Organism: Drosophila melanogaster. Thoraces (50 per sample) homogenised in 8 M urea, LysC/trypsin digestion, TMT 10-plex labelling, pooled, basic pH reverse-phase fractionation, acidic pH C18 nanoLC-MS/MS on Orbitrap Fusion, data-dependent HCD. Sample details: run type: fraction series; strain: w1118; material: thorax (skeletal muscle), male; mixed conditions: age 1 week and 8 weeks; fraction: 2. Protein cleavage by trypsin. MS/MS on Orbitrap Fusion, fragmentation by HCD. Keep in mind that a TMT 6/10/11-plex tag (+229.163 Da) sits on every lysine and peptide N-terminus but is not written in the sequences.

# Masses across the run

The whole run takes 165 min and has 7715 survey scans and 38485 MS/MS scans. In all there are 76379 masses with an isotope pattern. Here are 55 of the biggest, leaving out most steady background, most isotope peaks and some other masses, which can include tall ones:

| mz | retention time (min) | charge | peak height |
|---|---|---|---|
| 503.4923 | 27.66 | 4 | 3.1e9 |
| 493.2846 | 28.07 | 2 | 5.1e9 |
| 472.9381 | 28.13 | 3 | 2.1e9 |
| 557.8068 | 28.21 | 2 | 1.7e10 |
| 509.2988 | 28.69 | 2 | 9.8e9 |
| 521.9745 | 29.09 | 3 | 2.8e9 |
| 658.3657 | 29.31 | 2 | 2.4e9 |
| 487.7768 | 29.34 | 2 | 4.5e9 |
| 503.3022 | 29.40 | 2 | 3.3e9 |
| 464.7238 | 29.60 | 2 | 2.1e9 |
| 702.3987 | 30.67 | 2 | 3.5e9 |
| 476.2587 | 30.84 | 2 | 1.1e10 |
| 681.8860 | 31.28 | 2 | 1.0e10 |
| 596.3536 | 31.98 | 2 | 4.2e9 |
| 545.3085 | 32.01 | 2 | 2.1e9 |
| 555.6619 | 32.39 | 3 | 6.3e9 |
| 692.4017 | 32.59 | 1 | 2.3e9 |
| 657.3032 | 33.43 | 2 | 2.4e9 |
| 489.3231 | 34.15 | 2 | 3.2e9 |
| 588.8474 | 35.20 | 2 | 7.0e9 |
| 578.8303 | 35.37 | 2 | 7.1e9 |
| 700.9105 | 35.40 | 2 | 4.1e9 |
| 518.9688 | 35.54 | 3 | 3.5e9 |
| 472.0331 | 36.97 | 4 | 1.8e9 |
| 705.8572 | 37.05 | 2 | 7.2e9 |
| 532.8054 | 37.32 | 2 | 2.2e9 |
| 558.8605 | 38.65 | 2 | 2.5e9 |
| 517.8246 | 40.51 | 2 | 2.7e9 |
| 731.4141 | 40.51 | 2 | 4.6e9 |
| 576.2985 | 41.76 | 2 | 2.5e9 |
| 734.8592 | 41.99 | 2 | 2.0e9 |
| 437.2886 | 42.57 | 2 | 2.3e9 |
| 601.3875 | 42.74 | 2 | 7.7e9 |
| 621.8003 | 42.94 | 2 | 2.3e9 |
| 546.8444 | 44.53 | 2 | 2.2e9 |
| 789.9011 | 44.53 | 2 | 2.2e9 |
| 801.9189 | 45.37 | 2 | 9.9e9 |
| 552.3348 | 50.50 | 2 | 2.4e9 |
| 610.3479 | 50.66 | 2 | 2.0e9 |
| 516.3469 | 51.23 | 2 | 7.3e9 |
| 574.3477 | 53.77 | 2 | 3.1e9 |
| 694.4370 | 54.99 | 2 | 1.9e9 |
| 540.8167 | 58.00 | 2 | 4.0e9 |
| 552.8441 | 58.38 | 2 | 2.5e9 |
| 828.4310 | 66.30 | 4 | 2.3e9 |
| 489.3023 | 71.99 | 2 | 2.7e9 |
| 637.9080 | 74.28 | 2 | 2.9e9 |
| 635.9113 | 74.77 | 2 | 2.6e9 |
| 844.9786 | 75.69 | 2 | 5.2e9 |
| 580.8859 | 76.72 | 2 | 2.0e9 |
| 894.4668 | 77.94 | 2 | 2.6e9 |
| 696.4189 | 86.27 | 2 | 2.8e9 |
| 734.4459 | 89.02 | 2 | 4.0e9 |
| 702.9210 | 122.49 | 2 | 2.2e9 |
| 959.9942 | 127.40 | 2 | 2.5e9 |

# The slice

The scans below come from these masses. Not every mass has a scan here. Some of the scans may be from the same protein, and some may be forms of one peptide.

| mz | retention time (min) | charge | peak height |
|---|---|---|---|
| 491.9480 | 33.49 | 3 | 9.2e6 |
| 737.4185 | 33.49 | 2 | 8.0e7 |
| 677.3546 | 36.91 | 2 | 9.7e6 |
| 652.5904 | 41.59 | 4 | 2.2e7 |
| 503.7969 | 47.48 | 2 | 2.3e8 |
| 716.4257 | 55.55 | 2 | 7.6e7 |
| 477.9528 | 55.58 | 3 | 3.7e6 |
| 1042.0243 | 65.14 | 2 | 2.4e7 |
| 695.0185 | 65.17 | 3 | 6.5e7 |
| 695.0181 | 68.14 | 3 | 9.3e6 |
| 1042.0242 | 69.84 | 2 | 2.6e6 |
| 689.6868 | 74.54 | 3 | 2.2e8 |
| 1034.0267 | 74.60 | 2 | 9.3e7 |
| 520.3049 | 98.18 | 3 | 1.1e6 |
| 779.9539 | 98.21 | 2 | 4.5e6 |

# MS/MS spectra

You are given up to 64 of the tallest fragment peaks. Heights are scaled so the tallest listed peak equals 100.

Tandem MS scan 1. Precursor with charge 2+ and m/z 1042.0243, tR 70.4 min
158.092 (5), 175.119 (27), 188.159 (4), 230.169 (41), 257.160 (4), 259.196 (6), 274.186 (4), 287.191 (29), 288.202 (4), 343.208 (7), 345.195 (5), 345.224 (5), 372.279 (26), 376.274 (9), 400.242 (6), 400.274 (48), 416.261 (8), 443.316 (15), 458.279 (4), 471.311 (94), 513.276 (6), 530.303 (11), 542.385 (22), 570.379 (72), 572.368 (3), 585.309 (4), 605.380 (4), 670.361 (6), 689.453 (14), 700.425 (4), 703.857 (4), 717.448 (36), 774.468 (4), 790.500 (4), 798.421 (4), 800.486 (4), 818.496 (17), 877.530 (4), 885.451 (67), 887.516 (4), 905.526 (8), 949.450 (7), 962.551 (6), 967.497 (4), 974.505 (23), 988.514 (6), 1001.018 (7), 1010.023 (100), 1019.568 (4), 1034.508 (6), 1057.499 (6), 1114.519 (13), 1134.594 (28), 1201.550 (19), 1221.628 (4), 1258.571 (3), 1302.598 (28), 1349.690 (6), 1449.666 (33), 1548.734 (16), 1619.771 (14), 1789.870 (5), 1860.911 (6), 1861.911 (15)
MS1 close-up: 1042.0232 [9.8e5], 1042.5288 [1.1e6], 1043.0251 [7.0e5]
Plausible peptides:
#1 GLAVFTSGGDSQGM[+15.9949]NAAVR: confident, 99%
Protein: ATP-dependent 6-phosphofructokinase (Pfk, P52034)
Peak annotations:
158.092 5 y1-NH3
175.119 27 y1
188.159 4 unknown
230.169 41 whole tag
257.160 4 y2-NH3
259.196 6 a1
274.186 4 y2
287.191 29 b1
288.202 4 unknown
343.208 7 unknown
345.195 5 unknown
345.224 5 y3
372.279 26 a2
376.274 9 unknown
400.242 6 unknown
400.274 48 b2
416.261 8 y4
443.316 15 a3
458.279 4 unknown
471.311 94 b3
513.276 6 y5-NH3
530.303 11 y5
542.385 22 a4
570.379 72 b4
572.368 3 unknown
585.309 4 unknown
605.380 4 unknown
670.361 6 y7-CH4SO
689.453 14 a5
700.425 4 unknown
703.857 4 unknown
717.448 36 b5
774.468 4 unknown
790.500 4 a6
798.421 4 y8-CH4SO
800.486 4 b6-H2O
818.496 17 b6
877.530 4 a7
885.451 67 y9-CH4SO
887.516 4 b7-H2O
905.526 8 b7
949.450 7 y9
962.551 6 b8
967.497 4 unknown
974.505 23 unknown
988.514 6 unknown
1001.018 7 unknown
1010.023 100 prec-CH4SO++
1019.568 4 b9
1034.508 6 unknown
1057.499 6 y11-CH4SO
1114.519 13 y12-CH4SO
1134.594 28 b10
1201.550 19 y13-CH4SO
1221.628 4 b11
1258.571 3 unknown
1302.598 28 y14-CH4SO
1349.690 6 b12
1449.666 33 y15-CH4SO
1548.734 16 y16-CH4SO
1619.771 14 y17-CH4SO
1789.870 5 unknown
1860.911 6 unknown
1861.911 15 unknown

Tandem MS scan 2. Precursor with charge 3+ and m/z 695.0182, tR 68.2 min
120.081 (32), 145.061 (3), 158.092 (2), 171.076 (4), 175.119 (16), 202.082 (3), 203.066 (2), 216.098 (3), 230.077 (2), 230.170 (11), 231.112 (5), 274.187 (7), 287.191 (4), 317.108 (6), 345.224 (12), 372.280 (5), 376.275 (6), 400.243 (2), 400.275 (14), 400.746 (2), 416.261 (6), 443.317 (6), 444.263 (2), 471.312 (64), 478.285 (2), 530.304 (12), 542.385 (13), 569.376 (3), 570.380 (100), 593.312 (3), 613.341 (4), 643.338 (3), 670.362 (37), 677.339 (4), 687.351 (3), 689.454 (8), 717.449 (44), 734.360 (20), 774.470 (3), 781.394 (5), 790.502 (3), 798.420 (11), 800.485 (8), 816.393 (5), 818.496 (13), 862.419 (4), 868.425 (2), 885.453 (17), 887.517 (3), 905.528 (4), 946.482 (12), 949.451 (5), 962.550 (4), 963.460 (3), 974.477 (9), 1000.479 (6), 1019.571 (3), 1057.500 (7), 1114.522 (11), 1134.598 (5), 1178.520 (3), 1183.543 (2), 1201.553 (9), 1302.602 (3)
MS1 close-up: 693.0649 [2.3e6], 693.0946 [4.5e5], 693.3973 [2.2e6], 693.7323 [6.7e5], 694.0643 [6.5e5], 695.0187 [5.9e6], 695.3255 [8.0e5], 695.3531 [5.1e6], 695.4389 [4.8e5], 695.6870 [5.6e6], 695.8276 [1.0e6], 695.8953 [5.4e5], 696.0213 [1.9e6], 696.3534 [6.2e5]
The same neutral mass as scan 1, at another charge, but 2 min earlier. Shared peaks include scan 1's b9, b10, y1, y2, y3, y4, y5 and y9.
Plausible peptides:
#1 GLAVFTSGGDSQGM[+15.9949]NAAVR: confident, 99%
Protein: ATP-dependent 6-phosphofructokinase (Pfk, P52034)
Peak annotations:
120.081 32 immonium F
145.061 3 internal-SG
158.092 2 y1-NH3
171.076 4 unknown
175.119 16 y1
202.082 3 internal-SGG
203.066 2 internal-DS
216.098 3 internal-SQ
230.077 2 internal-GGD
230.170 11 whole tag
231.112 5 unknown
274.187 7 y2
287.191 4 b1
317.108 6 internal-SGGD
345.224 12 y3
372.280 5 a2
376.275 6 unknown
400.243 2 unknown
400.275 14 b2
400.746 2 unknown
416.261 6 y4
443.317 6 a3
444.263 2 unknown
471.312 64 b3
478.285 2 unknown
530.304 12 y5
542.385 13 a4
569.376 3 unknown
570.380 100 b4
593.312 3 unknown
613.341 4 y6-CH4SO
643.338 3 unknown
670.362 37 y7-CH4SO
677.339 4 y6
687.351 3 unknown
689.454 8 a5
717.449 44 b5
734.360 20 y7
774.470 3 unknown
781.394 5 unknown
790.502 3 a6
798.420 11 y8-CH4SO
800.485 8 b6-H2O
816.393 5 unknown
818.496 13 b6
862.419 4 y8
868.425 2 unknown
885.453 17 y9-CH4SO
887.517 3 b7-H2O
905.528 4 b7
946.482 12 unknown
949.451 5 y9
962.550 4 b8
963.460 3 unknown
974.477 9 unknown
1000.479 6 y10-CH4SO
1019.571 3 b9
1057.500 7 y11-CH4SO
1114.522 11 y12-CH4SO
1134.598 5 b10
1178.520 3 y12
1183.543 2 unknown
1201.553 9 y13-CH4SO
1302.602 3 y14-CH4SO

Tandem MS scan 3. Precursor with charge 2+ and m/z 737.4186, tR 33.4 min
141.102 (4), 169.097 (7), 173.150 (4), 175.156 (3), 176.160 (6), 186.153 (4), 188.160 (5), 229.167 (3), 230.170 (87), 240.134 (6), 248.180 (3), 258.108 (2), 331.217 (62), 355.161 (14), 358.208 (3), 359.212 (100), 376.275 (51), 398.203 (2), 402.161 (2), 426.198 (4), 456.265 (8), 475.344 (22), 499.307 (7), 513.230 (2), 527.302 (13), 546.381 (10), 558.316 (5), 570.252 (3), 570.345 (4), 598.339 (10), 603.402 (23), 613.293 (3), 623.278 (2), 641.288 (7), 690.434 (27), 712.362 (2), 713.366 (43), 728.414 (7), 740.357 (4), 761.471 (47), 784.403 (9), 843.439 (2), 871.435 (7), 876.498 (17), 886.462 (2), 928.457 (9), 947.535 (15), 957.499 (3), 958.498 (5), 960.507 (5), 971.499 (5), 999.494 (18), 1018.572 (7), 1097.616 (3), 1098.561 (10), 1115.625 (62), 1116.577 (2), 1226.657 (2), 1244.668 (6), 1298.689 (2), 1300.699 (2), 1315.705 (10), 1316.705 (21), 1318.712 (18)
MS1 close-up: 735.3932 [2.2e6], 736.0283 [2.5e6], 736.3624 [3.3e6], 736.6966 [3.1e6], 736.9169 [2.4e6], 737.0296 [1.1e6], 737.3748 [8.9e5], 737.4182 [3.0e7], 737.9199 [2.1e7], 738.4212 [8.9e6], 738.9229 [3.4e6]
Plausible peptides:
#1 EPAADASGAVK: confident, 99%
Protein: Bifunctional glutamate/proline--tRNA ligase (GluProRS, P28668)
Peak annotations:
141.102 4 internal-PA-CO
169.097 7 internal-PA
173.150 4 unknown
175.156 3 unknown
176.160 6 unknown
186.153 4 unknown
188.160 5 unknown
229.167 3 unknown
230.170 87 whole tag
240.134 6 internal-PAA
248.180 3 unknown
258.108 2 internal-AAD
331.217 62 a1
355.161 14 internal-PAAD
358.208 3 unknown
359.212 100 b1
376.275 51 y1
398.203 2 unknown
402.161 2 unknown
426.198 4 internal-PAADA
456.265 8 b2
475.344 22 y2
499.307 7 a3
513.230 2 internal-PAADAS
527.302 13 b3
546.381 10 y3
558.316 5 y10++
570.252 3 unknown
570.345 4 a4
598.339 10 b4
603.402 23 y4
613.293 3 unknown
623.278 2 unknown
641.288 7 unknown
690.434 27 y5
712.362 2 unknown
713.366 43 b5
728.414 7 prec-H2O++
740.357 4 unknown
761.471 47 y6
784.403 9 b6
843.439 2 a7
871.435 7 b7
876.498 17 y7
886.462 2 unknown
928.457 9 b8
947.535 15 y8
957.499 3 unknown
958.498 5 unknown
960.507 5 unknown
971.499 5 a9
999.494 18 b9
1018.572 7 y9
1097.616 3 y10-H2O
1098.561 10 b10
1115.625 62 y10
1116.577 2 unknown
1226.657 2 unknown
1244.668 6 unknown
1298.689 2 unknown
1300.699 2 unknown
1315.705 10 unknown
1316.705 21 unknown
1318.712 18 unknown

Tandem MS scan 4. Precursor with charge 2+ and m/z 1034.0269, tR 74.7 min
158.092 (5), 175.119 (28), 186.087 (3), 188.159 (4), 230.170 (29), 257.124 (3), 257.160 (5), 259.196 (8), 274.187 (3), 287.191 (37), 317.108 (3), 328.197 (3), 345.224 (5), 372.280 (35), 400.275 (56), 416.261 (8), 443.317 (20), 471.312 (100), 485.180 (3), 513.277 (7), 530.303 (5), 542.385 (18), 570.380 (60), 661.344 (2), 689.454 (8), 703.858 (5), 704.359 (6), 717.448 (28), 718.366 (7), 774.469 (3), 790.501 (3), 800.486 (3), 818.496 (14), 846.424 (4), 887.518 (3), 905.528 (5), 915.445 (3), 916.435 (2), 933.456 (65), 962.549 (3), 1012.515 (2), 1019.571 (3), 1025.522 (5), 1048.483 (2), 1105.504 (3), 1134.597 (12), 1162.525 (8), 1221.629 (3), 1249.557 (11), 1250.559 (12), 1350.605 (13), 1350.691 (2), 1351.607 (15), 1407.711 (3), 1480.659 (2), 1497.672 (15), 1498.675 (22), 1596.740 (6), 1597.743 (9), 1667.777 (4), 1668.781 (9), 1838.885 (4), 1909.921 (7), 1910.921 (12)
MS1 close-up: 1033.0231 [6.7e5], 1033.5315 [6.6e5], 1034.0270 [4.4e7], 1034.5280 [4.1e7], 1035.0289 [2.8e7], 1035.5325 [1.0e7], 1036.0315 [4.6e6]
Relative to scan 2, this peptide measures about 15.99 Da lighter. Recurring here: scan 2's b8, b9, b10, y1, y2, y3, y4 and y5. Moved by the same mass: scan 2's y6 to 661.344, y7 to 718.366, y8 to 846.424, y9 to 933.456, y12 to 1162.525.
Plausible peptides:
#1 GLAVFTSGGDSQGMNAAVR: confident, 99%
Protein: ATP-dependent 6-phosphofructokinase (Pfk, P52034)
Peak annotations:
158.092 5 y1-NH3
175.119 28 y1
186.087 3 internal-QG
188.159 4 unknown
230.170 29 whole tag
257.124 3 internal-NAA
257.160 5 y2-NH3
259.196 8 a1
274.187 3 y2
287.191 37 b1
317.108 3 internal-SGGD
328.197 3 y3-NH3
345.224 5 y3
372.280 35 a2
400.275 56 b2
416.261 8 y4
443.317 20 a3
471.312 100 b3
485.180 3 unknown
513.277 7 y5-NH3
530.303 5 y5
542.385 18 a4
570.380 60 b4
661.344 2 y6
689.454 8 a5
703.858 5 unknown
704.359 6 unknown
717.448 28 b5
718.366 7 y7
774.469 3 unknown
790.501 3 a6
800.486 3 b6-H2O
818.496 14 b6
846.424 4 y8
887.518 3 b7-H2O
905.528 5 b7
915.445 3 y9-H2O
916.435 2 y9-NH3
933.456 65 y9
962.549 3 b8
1012.515 2 unknown
1019.571 3 b9
1025.522 5 prec-NH3++
1048.483 2 y10
1105.504 3 y11
1134.597 12 b10
1162.525 8 y12
1221.629 3 b11
1249.557 11 y13
1250.559 12 y13 isotope
1350.605 13 y14
1350.691 2 unknown
1351.607 15 y14 isotope
1407.711 3 unknown
1480.659 2 unknown
1497.672 15 y15
1498.675 22 y15 isotope
1596.740 6 y16
1597.743 9 y16 isotope
1667.777 4 y17
1668.781 9 unknown
1838.885 4 unknown
1909.921 7 unknown
1910.921 12 unknown

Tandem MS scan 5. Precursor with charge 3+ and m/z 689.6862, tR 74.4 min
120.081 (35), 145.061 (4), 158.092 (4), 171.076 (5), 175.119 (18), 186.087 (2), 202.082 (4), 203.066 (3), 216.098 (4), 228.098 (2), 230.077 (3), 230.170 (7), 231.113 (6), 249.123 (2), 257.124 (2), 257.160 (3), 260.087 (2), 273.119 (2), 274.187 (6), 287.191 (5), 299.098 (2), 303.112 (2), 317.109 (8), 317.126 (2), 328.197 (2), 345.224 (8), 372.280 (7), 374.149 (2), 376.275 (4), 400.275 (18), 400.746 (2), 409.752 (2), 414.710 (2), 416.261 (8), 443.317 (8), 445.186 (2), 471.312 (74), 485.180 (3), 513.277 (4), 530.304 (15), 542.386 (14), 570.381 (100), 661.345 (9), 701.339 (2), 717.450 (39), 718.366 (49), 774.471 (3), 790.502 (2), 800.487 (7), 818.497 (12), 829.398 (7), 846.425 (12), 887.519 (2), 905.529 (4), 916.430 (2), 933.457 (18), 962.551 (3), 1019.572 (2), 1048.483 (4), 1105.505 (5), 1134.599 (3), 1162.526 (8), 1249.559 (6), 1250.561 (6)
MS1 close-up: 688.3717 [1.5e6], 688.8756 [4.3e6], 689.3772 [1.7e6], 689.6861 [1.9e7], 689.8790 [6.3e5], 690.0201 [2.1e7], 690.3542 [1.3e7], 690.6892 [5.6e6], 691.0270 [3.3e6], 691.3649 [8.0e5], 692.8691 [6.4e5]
The same neutral mass as scan 4, at another charge and at about the same time. The peaks in common include scan 4's y6, y7, y8, y9, y10, y11, y12 and y13.
Plausible peptides:
#1 GLAVFTSGGDSQGMNAAVR: confident, 99%
Protein: ATP-dependent 6-phosphofructokinase (Pfk, P52034)
Peak annotations:
120.081 35 immonium F
145.061 4 internal-SG
158.092 4 y1-NH3
171.076 5 unknown
175.119 18 y1
186.087 2 internal-QG
202.082 4 internal-SGG
203.066 3 internal-DS
216.098 4 internal-SQ
228.098 2 unknown
230.077 3 internal-GGD
230.170 7 whole tag
231.113 6 internal-FT-H2O
249.123 2 internal-FT
257.124 2 internal-NAA
257.160 3 y2-NH3
260.087 2 internal-GDS
273.119 2 internal-SQG
274.187 6 y2
287.191 5 b1
299.098 2 unknown
303.112 2 internal-GMN
317.109 8 internal-SGGD
317.126 2 internal-QGM
328.197 2 y3-NH3
345.224 8 y3
372.280 7 a2
374.149 2 internal-GMNA
376.275 4 unknown
400.275 18 b2
400.746 2 unknown
409.752 2 unknown
414.710 2 unknown
416.261 8 y4
443.317 8 a3
445.186 2 unknown
471.312 74 b3
485.180 3 unknown
513.277 4 y5-NH3
530.304 15 y5
542.386 14 a4
570.381 100 b4
661.345 9 y6
701.339 2 y7-NH3
717.450 39 b5
718.366 49 y7
774.471 3 unknown
790.502 2 a6
800.487 7 b6-H2O
818.497 12 b6
829.398 7 y8-NH3
846.425 12 y8
887.519 2 b7-H2O
905.529 4 b7
916.430 2 y9-NH3
933.457 18 y9
962.551 3 b8
1019.572 2 b9
1048.483 4 y10
1105.505 5 y11
1134.599 3 b10
1162.526 8 y12
1249.559 6 y13
1250.561 6 y13 isotope

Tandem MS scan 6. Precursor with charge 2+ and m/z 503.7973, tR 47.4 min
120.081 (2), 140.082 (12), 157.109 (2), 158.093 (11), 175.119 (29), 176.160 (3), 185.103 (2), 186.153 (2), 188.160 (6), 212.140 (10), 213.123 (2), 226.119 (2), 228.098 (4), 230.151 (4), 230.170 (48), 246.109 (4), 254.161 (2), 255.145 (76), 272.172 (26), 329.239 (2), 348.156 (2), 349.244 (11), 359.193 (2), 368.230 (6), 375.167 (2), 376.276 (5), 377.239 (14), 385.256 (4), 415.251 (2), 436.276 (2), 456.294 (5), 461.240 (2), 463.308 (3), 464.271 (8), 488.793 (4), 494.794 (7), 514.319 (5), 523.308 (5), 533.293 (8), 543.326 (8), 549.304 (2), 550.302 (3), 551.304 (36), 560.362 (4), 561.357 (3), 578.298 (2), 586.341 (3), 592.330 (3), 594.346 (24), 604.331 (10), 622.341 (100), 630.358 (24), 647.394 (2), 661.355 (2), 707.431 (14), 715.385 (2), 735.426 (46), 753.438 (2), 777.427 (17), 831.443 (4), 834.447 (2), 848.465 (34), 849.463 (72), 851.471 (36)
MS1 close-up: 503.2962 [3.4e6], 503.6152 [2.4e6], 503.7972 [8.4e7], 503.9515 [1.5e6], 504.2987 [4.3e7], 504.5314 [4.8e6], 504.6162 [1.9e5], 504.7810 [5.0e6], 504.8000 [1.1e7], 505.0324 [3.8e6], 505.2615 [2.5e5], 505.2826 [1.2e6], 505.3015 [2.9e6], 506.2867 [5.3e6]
Plausible peptides:
#1 FSSALPR: confident, 99%
Protein: FI20725p1 (CG15293-RA, I7CDY4)
Peak annotations:
120.081 2 immonium F
140.082 12 unknown
157.109 2 y1-H2O
158.093 11 y1-NH3
175.119 29 y1
176.160 3 unknown
185.103 2 unknown
186.153 2 unknown
188.160 6 unknown
212.140 10 unknown
213.123 2 unknown
226.119 2 unknown
228.098 4 internal-SSA-H2O
230.151 4 unknown
230.170 48 whole tag
246.109 4 internal-SSA
254.161 2 y2-H2O
255.145 76 y2-NH3
272.172 26 y2
329.239 2 unknown
348.156 2 unknown
349.244 11 a1
359.193 2 internal-SSAL
368.230 6 y3-NH3
375.167 2 unknown
376.276 5 unknown
377.239 14 b1
385.256 4 y3
415.251 2 unknown
436.276 2 a2
456.294 5 y4
461.240 2 unknown
463.308 3 unknown
464.271 8 b2
488.793 4 unknown
494.794 7 prec-H2O++
514.319 5 unknown
523.308 5 a3
533.293 8 b3-H2O
543.326 8 y5
549.304 2 unknown
550.302 3 unknown
551.304 36 b3
560.362 4 unknown
561.357 3 unknown
578.298 2 unknown
586.341 3 unknown
592.330 3 unknown
594.346 24 a4
604.331 10 b4-H2O
622.341 100 b4
630.358 24 y6
647.394 2 unknown
661.355 2 unknown
707.431 14 a5
715.385 2 unknown
735.426 46 b5
753.438 2 unknown
777.427 17 unknown
831.443 4 unknown
834.447 2 unknown
848.465 34 unknown
849.463 72 unknown
851.471 36 unknown

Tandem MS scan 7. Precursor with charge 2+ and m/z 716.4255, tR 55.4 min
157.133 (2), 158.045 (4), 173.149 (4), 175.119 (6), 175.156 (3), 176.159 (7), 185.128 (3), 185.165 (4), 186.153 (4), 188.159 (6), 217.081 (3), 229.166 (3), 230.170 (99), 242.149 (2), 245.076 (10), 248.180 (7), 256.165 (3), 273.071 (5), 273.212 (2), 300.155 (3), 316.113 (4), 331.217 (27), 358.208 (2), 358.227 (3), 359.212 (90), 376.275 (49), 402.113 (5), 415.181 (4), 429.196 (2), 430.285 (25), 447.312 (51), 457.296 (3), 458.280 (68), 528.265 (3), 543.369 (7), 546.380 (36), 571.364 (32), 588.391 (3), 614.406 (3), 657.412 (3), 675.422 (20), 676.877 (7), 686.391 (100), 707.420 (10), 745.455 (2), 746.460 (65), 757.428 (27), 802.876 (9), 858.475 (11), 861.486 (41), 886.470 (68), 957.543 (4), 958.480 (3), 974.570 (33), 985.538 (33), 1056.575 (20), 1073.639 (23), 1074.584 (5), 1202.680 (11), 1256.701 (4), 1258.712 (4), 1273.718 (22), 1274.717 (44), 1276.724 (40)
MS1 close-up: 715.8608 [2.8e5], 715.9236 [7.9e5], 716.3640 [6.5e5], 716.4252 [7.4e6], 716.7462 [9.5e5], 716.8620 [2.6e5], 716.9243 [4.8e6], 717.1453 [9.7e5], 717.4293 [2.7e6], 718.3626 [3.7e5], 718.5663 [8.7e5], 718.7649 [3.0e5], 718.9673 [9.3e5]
Plausible peptides:
#1 EVIDAEVAK: confident, 99%
Protein: Bifunctional glutamate/proline--tRNA ligase (GluProRS, P28668)
Peak annotations:
157.133 2 unknown
158.045 4 unknown
173.149 4 unknown
175.119 6 unknown
175.156 3 unknown
176.159 7 unknown
185.128 3 unknown
185.165 4 unknown
186.153 4 unknown
188.159 6 unknown
217.081 3 unknown
229.166 3 unknown
230.170 99 whole tag
242.149 2 unknown
245.076 10 unknown
248.180 7 unknown
256.165 3 unknown
273.071 5 unknown
273.212 2 unknown
300.155 3 internal-IDA
316.113 4 internal-DAE
331.217 27 a1
358.208 2 unknown
358.227 3 unknown
359.212 90 b1
376.275 49 y1
402.113 5 unknown
415.181 4 internal-DAEV
429.196 2 internal-IDAE
430.285 25 a2
447.312 51 y2
457.296 3 unknown
458.280 68 b2
528.265 3 unknown
543.369 7 a3
546.380 36 y3
571.364 32 b3
588.391 3 unknown
614.406 3 unknown
657.412 3 y4-H2O
675.422 20 y4
676.877 7 unknown
686.391 100 b4
707.420 10 prec-H2O++
745.455 2 unknown
746.460 65 y5
757.428 27 b5
802.876 9 unknown
858.475 11 a6
861.486 41 y6
886.470 68 b6
957.543 4 y7-NH3
958.480 3 unknown
974.570 33 y7
985.538 33 b7
1056.575 20 b8
1073.639 23 y8
1074.584 5 unknown
1202.680 11 unknown
1256.701 4 unknown
1258.712 4 unknown
1273.718 22 unknown
1274.717 44 unknown
1276.724 40 unknown

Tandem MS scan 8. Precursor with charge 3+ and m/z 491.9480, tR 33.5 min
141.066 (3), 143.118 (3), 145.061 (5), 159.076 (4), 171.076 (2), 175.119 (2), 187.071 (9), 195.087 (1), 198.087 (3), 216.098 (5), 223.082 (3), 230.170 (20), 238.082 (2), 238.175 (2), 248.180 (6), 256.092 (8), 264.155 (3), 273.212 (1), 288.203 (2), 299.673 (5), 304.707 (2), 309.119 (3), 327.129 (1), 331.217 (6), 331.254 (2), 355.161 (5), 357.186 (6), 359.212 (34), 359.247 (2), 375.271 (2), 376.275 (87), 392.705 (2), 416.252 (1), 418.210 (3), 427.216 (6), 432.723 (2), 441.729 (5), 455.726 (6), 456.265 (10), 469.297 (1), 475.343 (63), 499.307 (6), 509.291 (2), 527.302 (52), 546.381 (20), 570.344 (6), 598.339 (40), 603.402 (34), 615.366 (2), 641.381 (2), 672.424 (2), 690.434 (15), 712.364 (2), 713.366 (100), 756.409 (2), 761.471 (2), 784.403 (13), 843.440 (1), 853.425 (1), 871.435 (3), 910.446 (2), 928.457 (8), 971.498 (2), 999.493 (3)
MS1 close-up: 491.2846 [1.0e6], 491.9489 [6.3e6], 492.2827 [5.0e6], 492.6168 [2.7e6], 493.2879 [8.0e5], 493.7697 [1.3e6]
Same neutral mass as scan 3, at another charge and at about the same time. Recurring here: scan 3's b8, b9, y1, y2, y3, y4, y5 and y6.
Plausible peptides:
#1 EPAADASGAVK: confident, 99%
Protein: Bifunctional glutamate/proline--tRNA ligase (GluProRS, P28668)
Peak annotations:
141.066 3 internal-AS-H2O
143.118 3 unknown
145.061 5 internal-SG
159.076 4 internal-AS
171.076 2 unknown
175.119 2 unknown
187.071 9 internal-AD
195.087 1 unknown
198.087 3 internal-ASG-H2O
216.098 5 internal-ASG
223.082 3 unknown
230.170 20 whole tag
238.082 2 unknown
238.175 2 y2++
248.180 6 unknown
256.092 8 unknown
264.155 3 unknown
273.212 1 unknown
288.203 2 unknown
299.673 5 unknown
304.707 2 unknown
309.119 3 unknown
327.129 1 unknown
331.217 6 a1
331.254 2 unknown
355.161 5 internal-PAAD
357.186 6 unknown
359.212 34 b1
359.247 2 y1-NH3
375.271 2 unknown
376.275 87 y1
392.705 2 unknown
416.252 1 unknown
418.210 3 unknown
427.216 6 unknown
432.723 2 unknown
441.729 5 unknown
455.726 6 unknown
456.265 10 b2
469.297 1 unknown
475.343 63 y2
499.307 6 a3
509.291 2 b3-H2O
527.302 52 b3
546.381 20 y3
570.344 6 a4
598.339 40 b4
603.402 34 y4
615.366 2 unknown
641.381 2 unknown
672.424 2 y5-H2O
690.434 15 y5
712.364 2 unknown
713.366 100 b5
756.409 2 a6
761.471 2 y6
784.403 13 b6
843.440 1 a7
853.425 1 b7-H2O
871.435 3 b7
910.446 2 b8-H2O
928.457 8 b8
971.498 2 a9
999.493 3 b9

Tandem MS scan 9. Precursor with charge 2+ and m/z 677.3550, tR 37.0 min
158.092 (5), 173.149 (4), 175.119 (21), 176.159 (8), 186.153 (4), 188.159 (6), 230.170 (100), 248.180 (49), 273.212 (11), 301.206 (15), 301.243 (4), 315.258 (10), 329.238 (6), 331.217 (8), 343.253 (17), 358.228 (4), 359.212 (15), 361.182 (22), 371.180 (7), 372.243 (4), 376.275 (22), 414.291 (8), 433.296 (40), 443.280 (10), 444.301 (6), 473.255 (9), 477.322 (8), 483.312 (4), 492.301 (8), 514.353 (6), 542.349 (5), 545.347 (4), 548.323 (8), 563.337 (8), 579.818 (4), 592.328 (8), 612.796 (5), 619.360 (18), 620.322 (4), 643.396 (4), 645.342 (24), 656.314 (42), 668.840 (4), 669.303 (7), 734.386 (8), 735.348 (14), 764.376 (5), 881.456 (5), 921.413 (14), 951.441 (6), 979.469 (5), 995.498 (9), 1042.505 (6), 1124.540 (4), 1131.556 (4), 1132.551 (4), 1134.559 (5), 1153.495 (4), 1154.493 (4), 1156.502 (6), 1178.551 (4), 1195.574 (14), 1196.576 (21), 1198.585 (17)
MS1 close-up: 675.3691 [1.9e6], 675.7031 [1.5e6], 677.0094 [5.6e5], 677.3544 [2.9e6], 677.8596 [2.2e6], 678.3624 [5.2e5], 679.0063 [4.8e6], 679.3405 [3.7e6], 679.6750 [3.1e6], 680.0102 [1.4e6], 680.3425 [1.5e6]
Plausible peptides:
#1 ENFDADGK: confident, 99%
Protein: ATP-dependent 6-phosphofructokinase (Pfk, P52034)
Peak annotations:
158.092 5 unknown
173.149 4 unknown
175.119 21 unknown
176.159 8 unknown
186.153 4 unknown
188.159 6 unknown
230.170 100 whole tag
248.180 49 unknown
273.212 11 unknown
301.206 15 unknown
301.243 4 unknown
315.258 10 unknown
329.238 6 unknown
331.217 8 a1
343.253 17 unknown
358.228 4 unknown
359.212 15 b1
361.182 22 unknown
371.180 7 unknown
372.243 4 unknown
376.275 22 y1
414.291 8 unknown
433.296 40 y2
443.280 10 unknown
444.301 6 unknown
473.255 9 b2
477.322 8 unknown
483.312 4 unknown
492.301 8 unknown
514.353 6 unknown
542.349 5 unknown
545.347 4 unknown
548.323 8 y3
563.337 8 unknown
579.818 4 unknown
592.328 8 a3
612.796 5 unknown
619.360 18 y4
620.322 4 b3
643.396 4 unknown
645.342 24 unknown
656.314 42 unknown
668.840 4 prec-NH3++
669.303 7 unknown
734.386 8 y5
735.348 14 b4
764.376 5 unknown
881.456 5 y6
921.413 14 b6
951.441 6 unknown
979.469 5 unknown
995.498 9 y7
1042.505 6 unknown
1124.540 4 unknown
1131.556 4 unknown
1132.551 4 unknown
1134.559 5 unknown
1153.495 4 unknown
1154.493 4 unknown
1156.502 6 unknown
1178.551 4 unknown
1195.574 14 unknown
1196.576 21 unknown
1198.585 17 unknown

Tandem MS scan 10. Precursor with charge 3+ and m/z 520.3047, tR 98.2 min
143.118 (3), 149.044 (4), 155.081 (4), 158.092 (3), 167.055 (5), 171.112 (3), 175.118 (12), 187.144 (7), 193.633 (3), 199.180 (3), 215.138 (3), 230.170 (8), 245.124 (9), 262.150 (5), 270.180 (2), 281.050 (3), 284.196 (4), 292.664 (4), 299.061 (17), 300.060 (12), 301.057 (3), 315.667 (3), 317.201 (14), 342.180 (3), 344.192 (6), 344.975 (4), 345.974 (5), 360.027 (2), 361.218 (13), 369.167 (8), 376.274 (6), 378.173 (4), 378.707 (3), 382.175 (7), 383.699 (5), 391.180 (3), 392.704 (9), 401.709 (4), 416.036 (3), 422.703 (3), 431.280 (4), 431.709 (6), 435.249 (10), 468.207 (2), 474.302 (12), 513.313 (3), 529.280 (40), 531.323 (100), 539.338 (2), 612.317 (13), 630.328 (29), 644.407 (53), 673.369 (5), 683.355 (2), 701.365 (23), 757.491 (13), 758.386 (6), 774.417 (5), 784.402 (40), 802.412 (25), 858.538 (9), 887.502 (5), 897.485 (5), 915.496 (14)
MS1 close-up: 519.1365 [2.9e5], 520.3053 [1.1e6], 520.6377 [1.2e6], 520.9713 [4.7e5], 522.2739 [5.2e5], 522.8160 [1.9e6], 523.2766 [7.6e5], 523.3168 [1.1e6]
Plausible peptides:
#1 SPDTATLLGIVSR: confident, 99%
Protein: ATP-dependent 6-phosphofructokinase (Pfk, P52034)
Peak annotations:
143.118 3 internal-LG-CO
149.044 4 unknown
155.081 4 unknown
158.092 3 y1-NH3
167.055 5 unknown
171.112 3 internal-LG
175.118 12 y1
187.144 7 internal-TL-CO
193.633 3 unknown
199.180 3 unknown
215.138 3 internal-TL
230.170 8 whole tag
245.124 9 y2-NH3
262.150 5 y2
270.180 2 internal-GIV
281.050 3 unknown
284.196 4 internal-LLG
292.664 4 unknown
299.061 17 unknown
300.060 12 unknown
301.057 3 unknown
315.667 3 unknown
317.201 14 b1
342.180 3 unknown
344.192 6 y3-NH3
344.975 4 unknown
345.974 5 unknown
360.027 2 unknown
361.218 13 y3
369.167 8 unknown
376.274 6 unknown
378.173 4 unknown
378.707 3 unknown
382.175 7 unknown
383.699 5 unknown
391.180 3 unknown
392.704 9 unknown
401.709 4 unknown
416.036 3 unknown
422.703 3 unknown
431.280 4 unknown
431.709 6 unknown
435.249 10 unknown
468.207 2 unknown
474.302 12 y4
513.313 3 y5-H2O
529.280 40 b3
531.323 100 y5
539.338 2 unknown
612.317 13 b4-H2O
630.328 29 b4
644.407 53 y6
673.369 5 a5
683.355 2 b5-H2O
701.365 23 b5
757.491 13 y7
758.386 6 unknown
774.417 5 a6
784.402 40 b6-H2O
802.412 25 b6
858.538 9 y8
887.502 5 a7
897.485 5 b7-H2O
915.496 14 b7

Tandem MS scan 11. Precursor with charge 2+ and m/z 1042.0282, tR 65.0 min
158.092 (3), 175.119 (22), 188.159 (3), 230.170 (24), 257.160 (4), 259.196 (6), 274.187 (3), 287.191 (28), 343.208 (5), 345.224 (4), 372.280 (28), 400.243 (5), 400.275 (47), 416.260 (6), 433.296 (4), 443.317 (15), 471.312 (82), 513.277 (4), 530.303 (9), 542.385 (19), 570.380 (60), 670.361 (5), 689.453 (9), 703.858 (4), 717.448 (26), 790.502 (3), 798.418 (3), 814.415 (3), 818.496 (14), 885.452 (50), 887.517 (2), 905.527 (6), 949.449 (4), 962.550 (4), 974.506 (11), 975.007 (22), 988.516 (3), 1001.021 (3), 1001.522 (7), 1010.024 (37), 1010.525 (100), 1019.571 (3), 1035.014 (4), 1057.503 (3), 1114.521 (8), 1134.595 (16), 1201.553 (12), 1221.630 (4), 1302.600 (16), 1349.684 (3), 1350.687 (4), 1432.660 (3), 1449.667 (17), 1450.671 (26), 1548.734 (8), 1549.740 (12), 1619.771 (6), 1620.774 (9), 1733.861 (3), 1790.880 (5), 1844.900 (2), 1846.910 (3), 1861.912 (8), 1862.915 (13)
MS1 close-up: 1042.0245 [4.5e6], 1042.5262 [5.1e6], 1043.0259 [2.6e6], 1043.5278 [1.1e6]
The same precursor as scan 1, but 5 min earlier. The peaks in common include that scan's b11, b12, y1, y2, y3, y4, y5 and y9.
Plausible peptides:
#1 GLAVFTSGGDSQGM[+15.9949]NAAVR: confident, 99%
Protein: ATP-dependent 6-phosphofructokinase (Pfk, P52034)
Peak annotations:
158.092 3 y1-NH3
175.119 22 y1
188.159 3 unknown
230.170 24 whole tag
257.160 4 y2-NH3
259.196 6 a1
274.187 3 y2
287.191 28 b1
343.208 5 unknown
345.224 4 y3
372.280 28 a2
400.243 5 unknown
400.275 47 b2
416.260 6 y4
433.296 4 unknown
443.317 15 a3
471.312 82 b3
513.277 4 y5-NH3
530.303 9 y5
542.385 19 a4
570.380 60 b4
670.361 5 y7-CH4SO
689.453 9 a5
703.858 4 unknown
717.448 26 b5
790.502 3 a6
798.418 3 y8-CH4SO
814.415 3 unknown
818.496 14 b6
885.452 50 y9-CH4SO
887.517 2 b7-H2O
905.527 6 b7
949.449 4 y9
962.550 4 b8
974.506 11 unknown
975.007 22 unknown
988.516 3 unknown
1001.021 3 unknown
1001.522 7 unknown
1010.024 37 prec-CH4SO++
1010.525 100 unknown
1019.571 3 b9
1035.014 4 unknown
1057.503 3 y11-CH4SO
1114.521 8 y12-CH4SO
1134.595 16 b10
1201.553 12 y13-CH4SO
1221.630 4 b11
1302.600 16 y14-CH4SO
1349.684 3 b12
1350.687 4 b12 isotope
1432.660 3 unknown
1449.667 17 y15-CH4SO
1450.671 26 y15-CH4SO isotope
1548.734 8 y16-CH4SO
1549.740 12 y16-CH4SO isotope
1619.771 6 y17-CH4SO
1620.774 9 y17-CH4SO isotope
1733.861 3 unknown
1790.880 5 unknown
1844.900 2 unknown
1846.910 3 unknown
1861.912 8 unknown
1862.915 13 unknown

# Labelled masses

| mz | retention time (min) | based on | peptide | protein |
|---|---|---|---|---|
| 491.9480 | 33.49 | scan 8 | EPAADASGAVK | GluProRS |
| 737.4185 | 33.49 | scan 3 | EPAADASGAVK | GluProRS |
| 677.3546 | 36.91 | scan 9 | ENFDADGK | Pfk |
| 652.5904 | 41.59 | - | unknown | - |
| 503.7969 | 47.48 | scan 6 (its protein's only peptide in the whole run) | FSSALPR | FI20725p1 (I7CDY4) (rests on one peptide) |
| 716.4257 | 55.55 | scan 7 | EVIDAEVAK | GluProRS |
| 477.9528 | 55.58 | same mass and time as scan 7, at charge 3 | EVIDAEVAK | GluProRS |
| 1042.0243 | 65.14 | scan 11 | GLAVFTSGGDSQGM[+15.9949]NAAVR | Pfk |
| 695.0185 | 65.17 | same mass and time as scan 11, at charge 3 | GLAVFTSGGDSQGM[+15.9949]NAAVR | Pfk |
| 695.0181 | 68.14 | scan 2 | GLAVFTSGGDSQGM[+15.9949]NAAVR | Pfk |
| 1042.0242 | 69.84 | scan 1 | GLAVFTSGGDSQGM[+15.9949]NAAVR | Pfk |
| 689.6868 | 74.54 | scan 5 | GLAVFTSGGDSQGMNAAVR | Pfk |
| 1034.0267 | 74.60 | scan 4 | GLAVFTSGGDSQGMNAAVR | Pfk |
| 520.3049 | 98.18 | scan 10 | SPDTATLLGIVSR | Pfk |
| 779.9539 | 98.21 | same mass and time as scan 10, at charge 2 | SPDTATLLGIVSR | Pfk |

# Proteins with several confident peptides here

- Scans 1, 2, 4, 5, 9, 10 and 11: 3 peptides of ATP-dependent 6-phosphofructokinase (Pfk, P52034). These scans cover residues 19-37, 398-405 and 714-726 of its 788 residues.
- Scans 3, 7 and 8: 2 peptides of Bifunctional glutamate/proline--tRNA ligase (GluProRS, P28668). These scans cover residues 1144-1152 and 1200-1210 of its 1714 residues.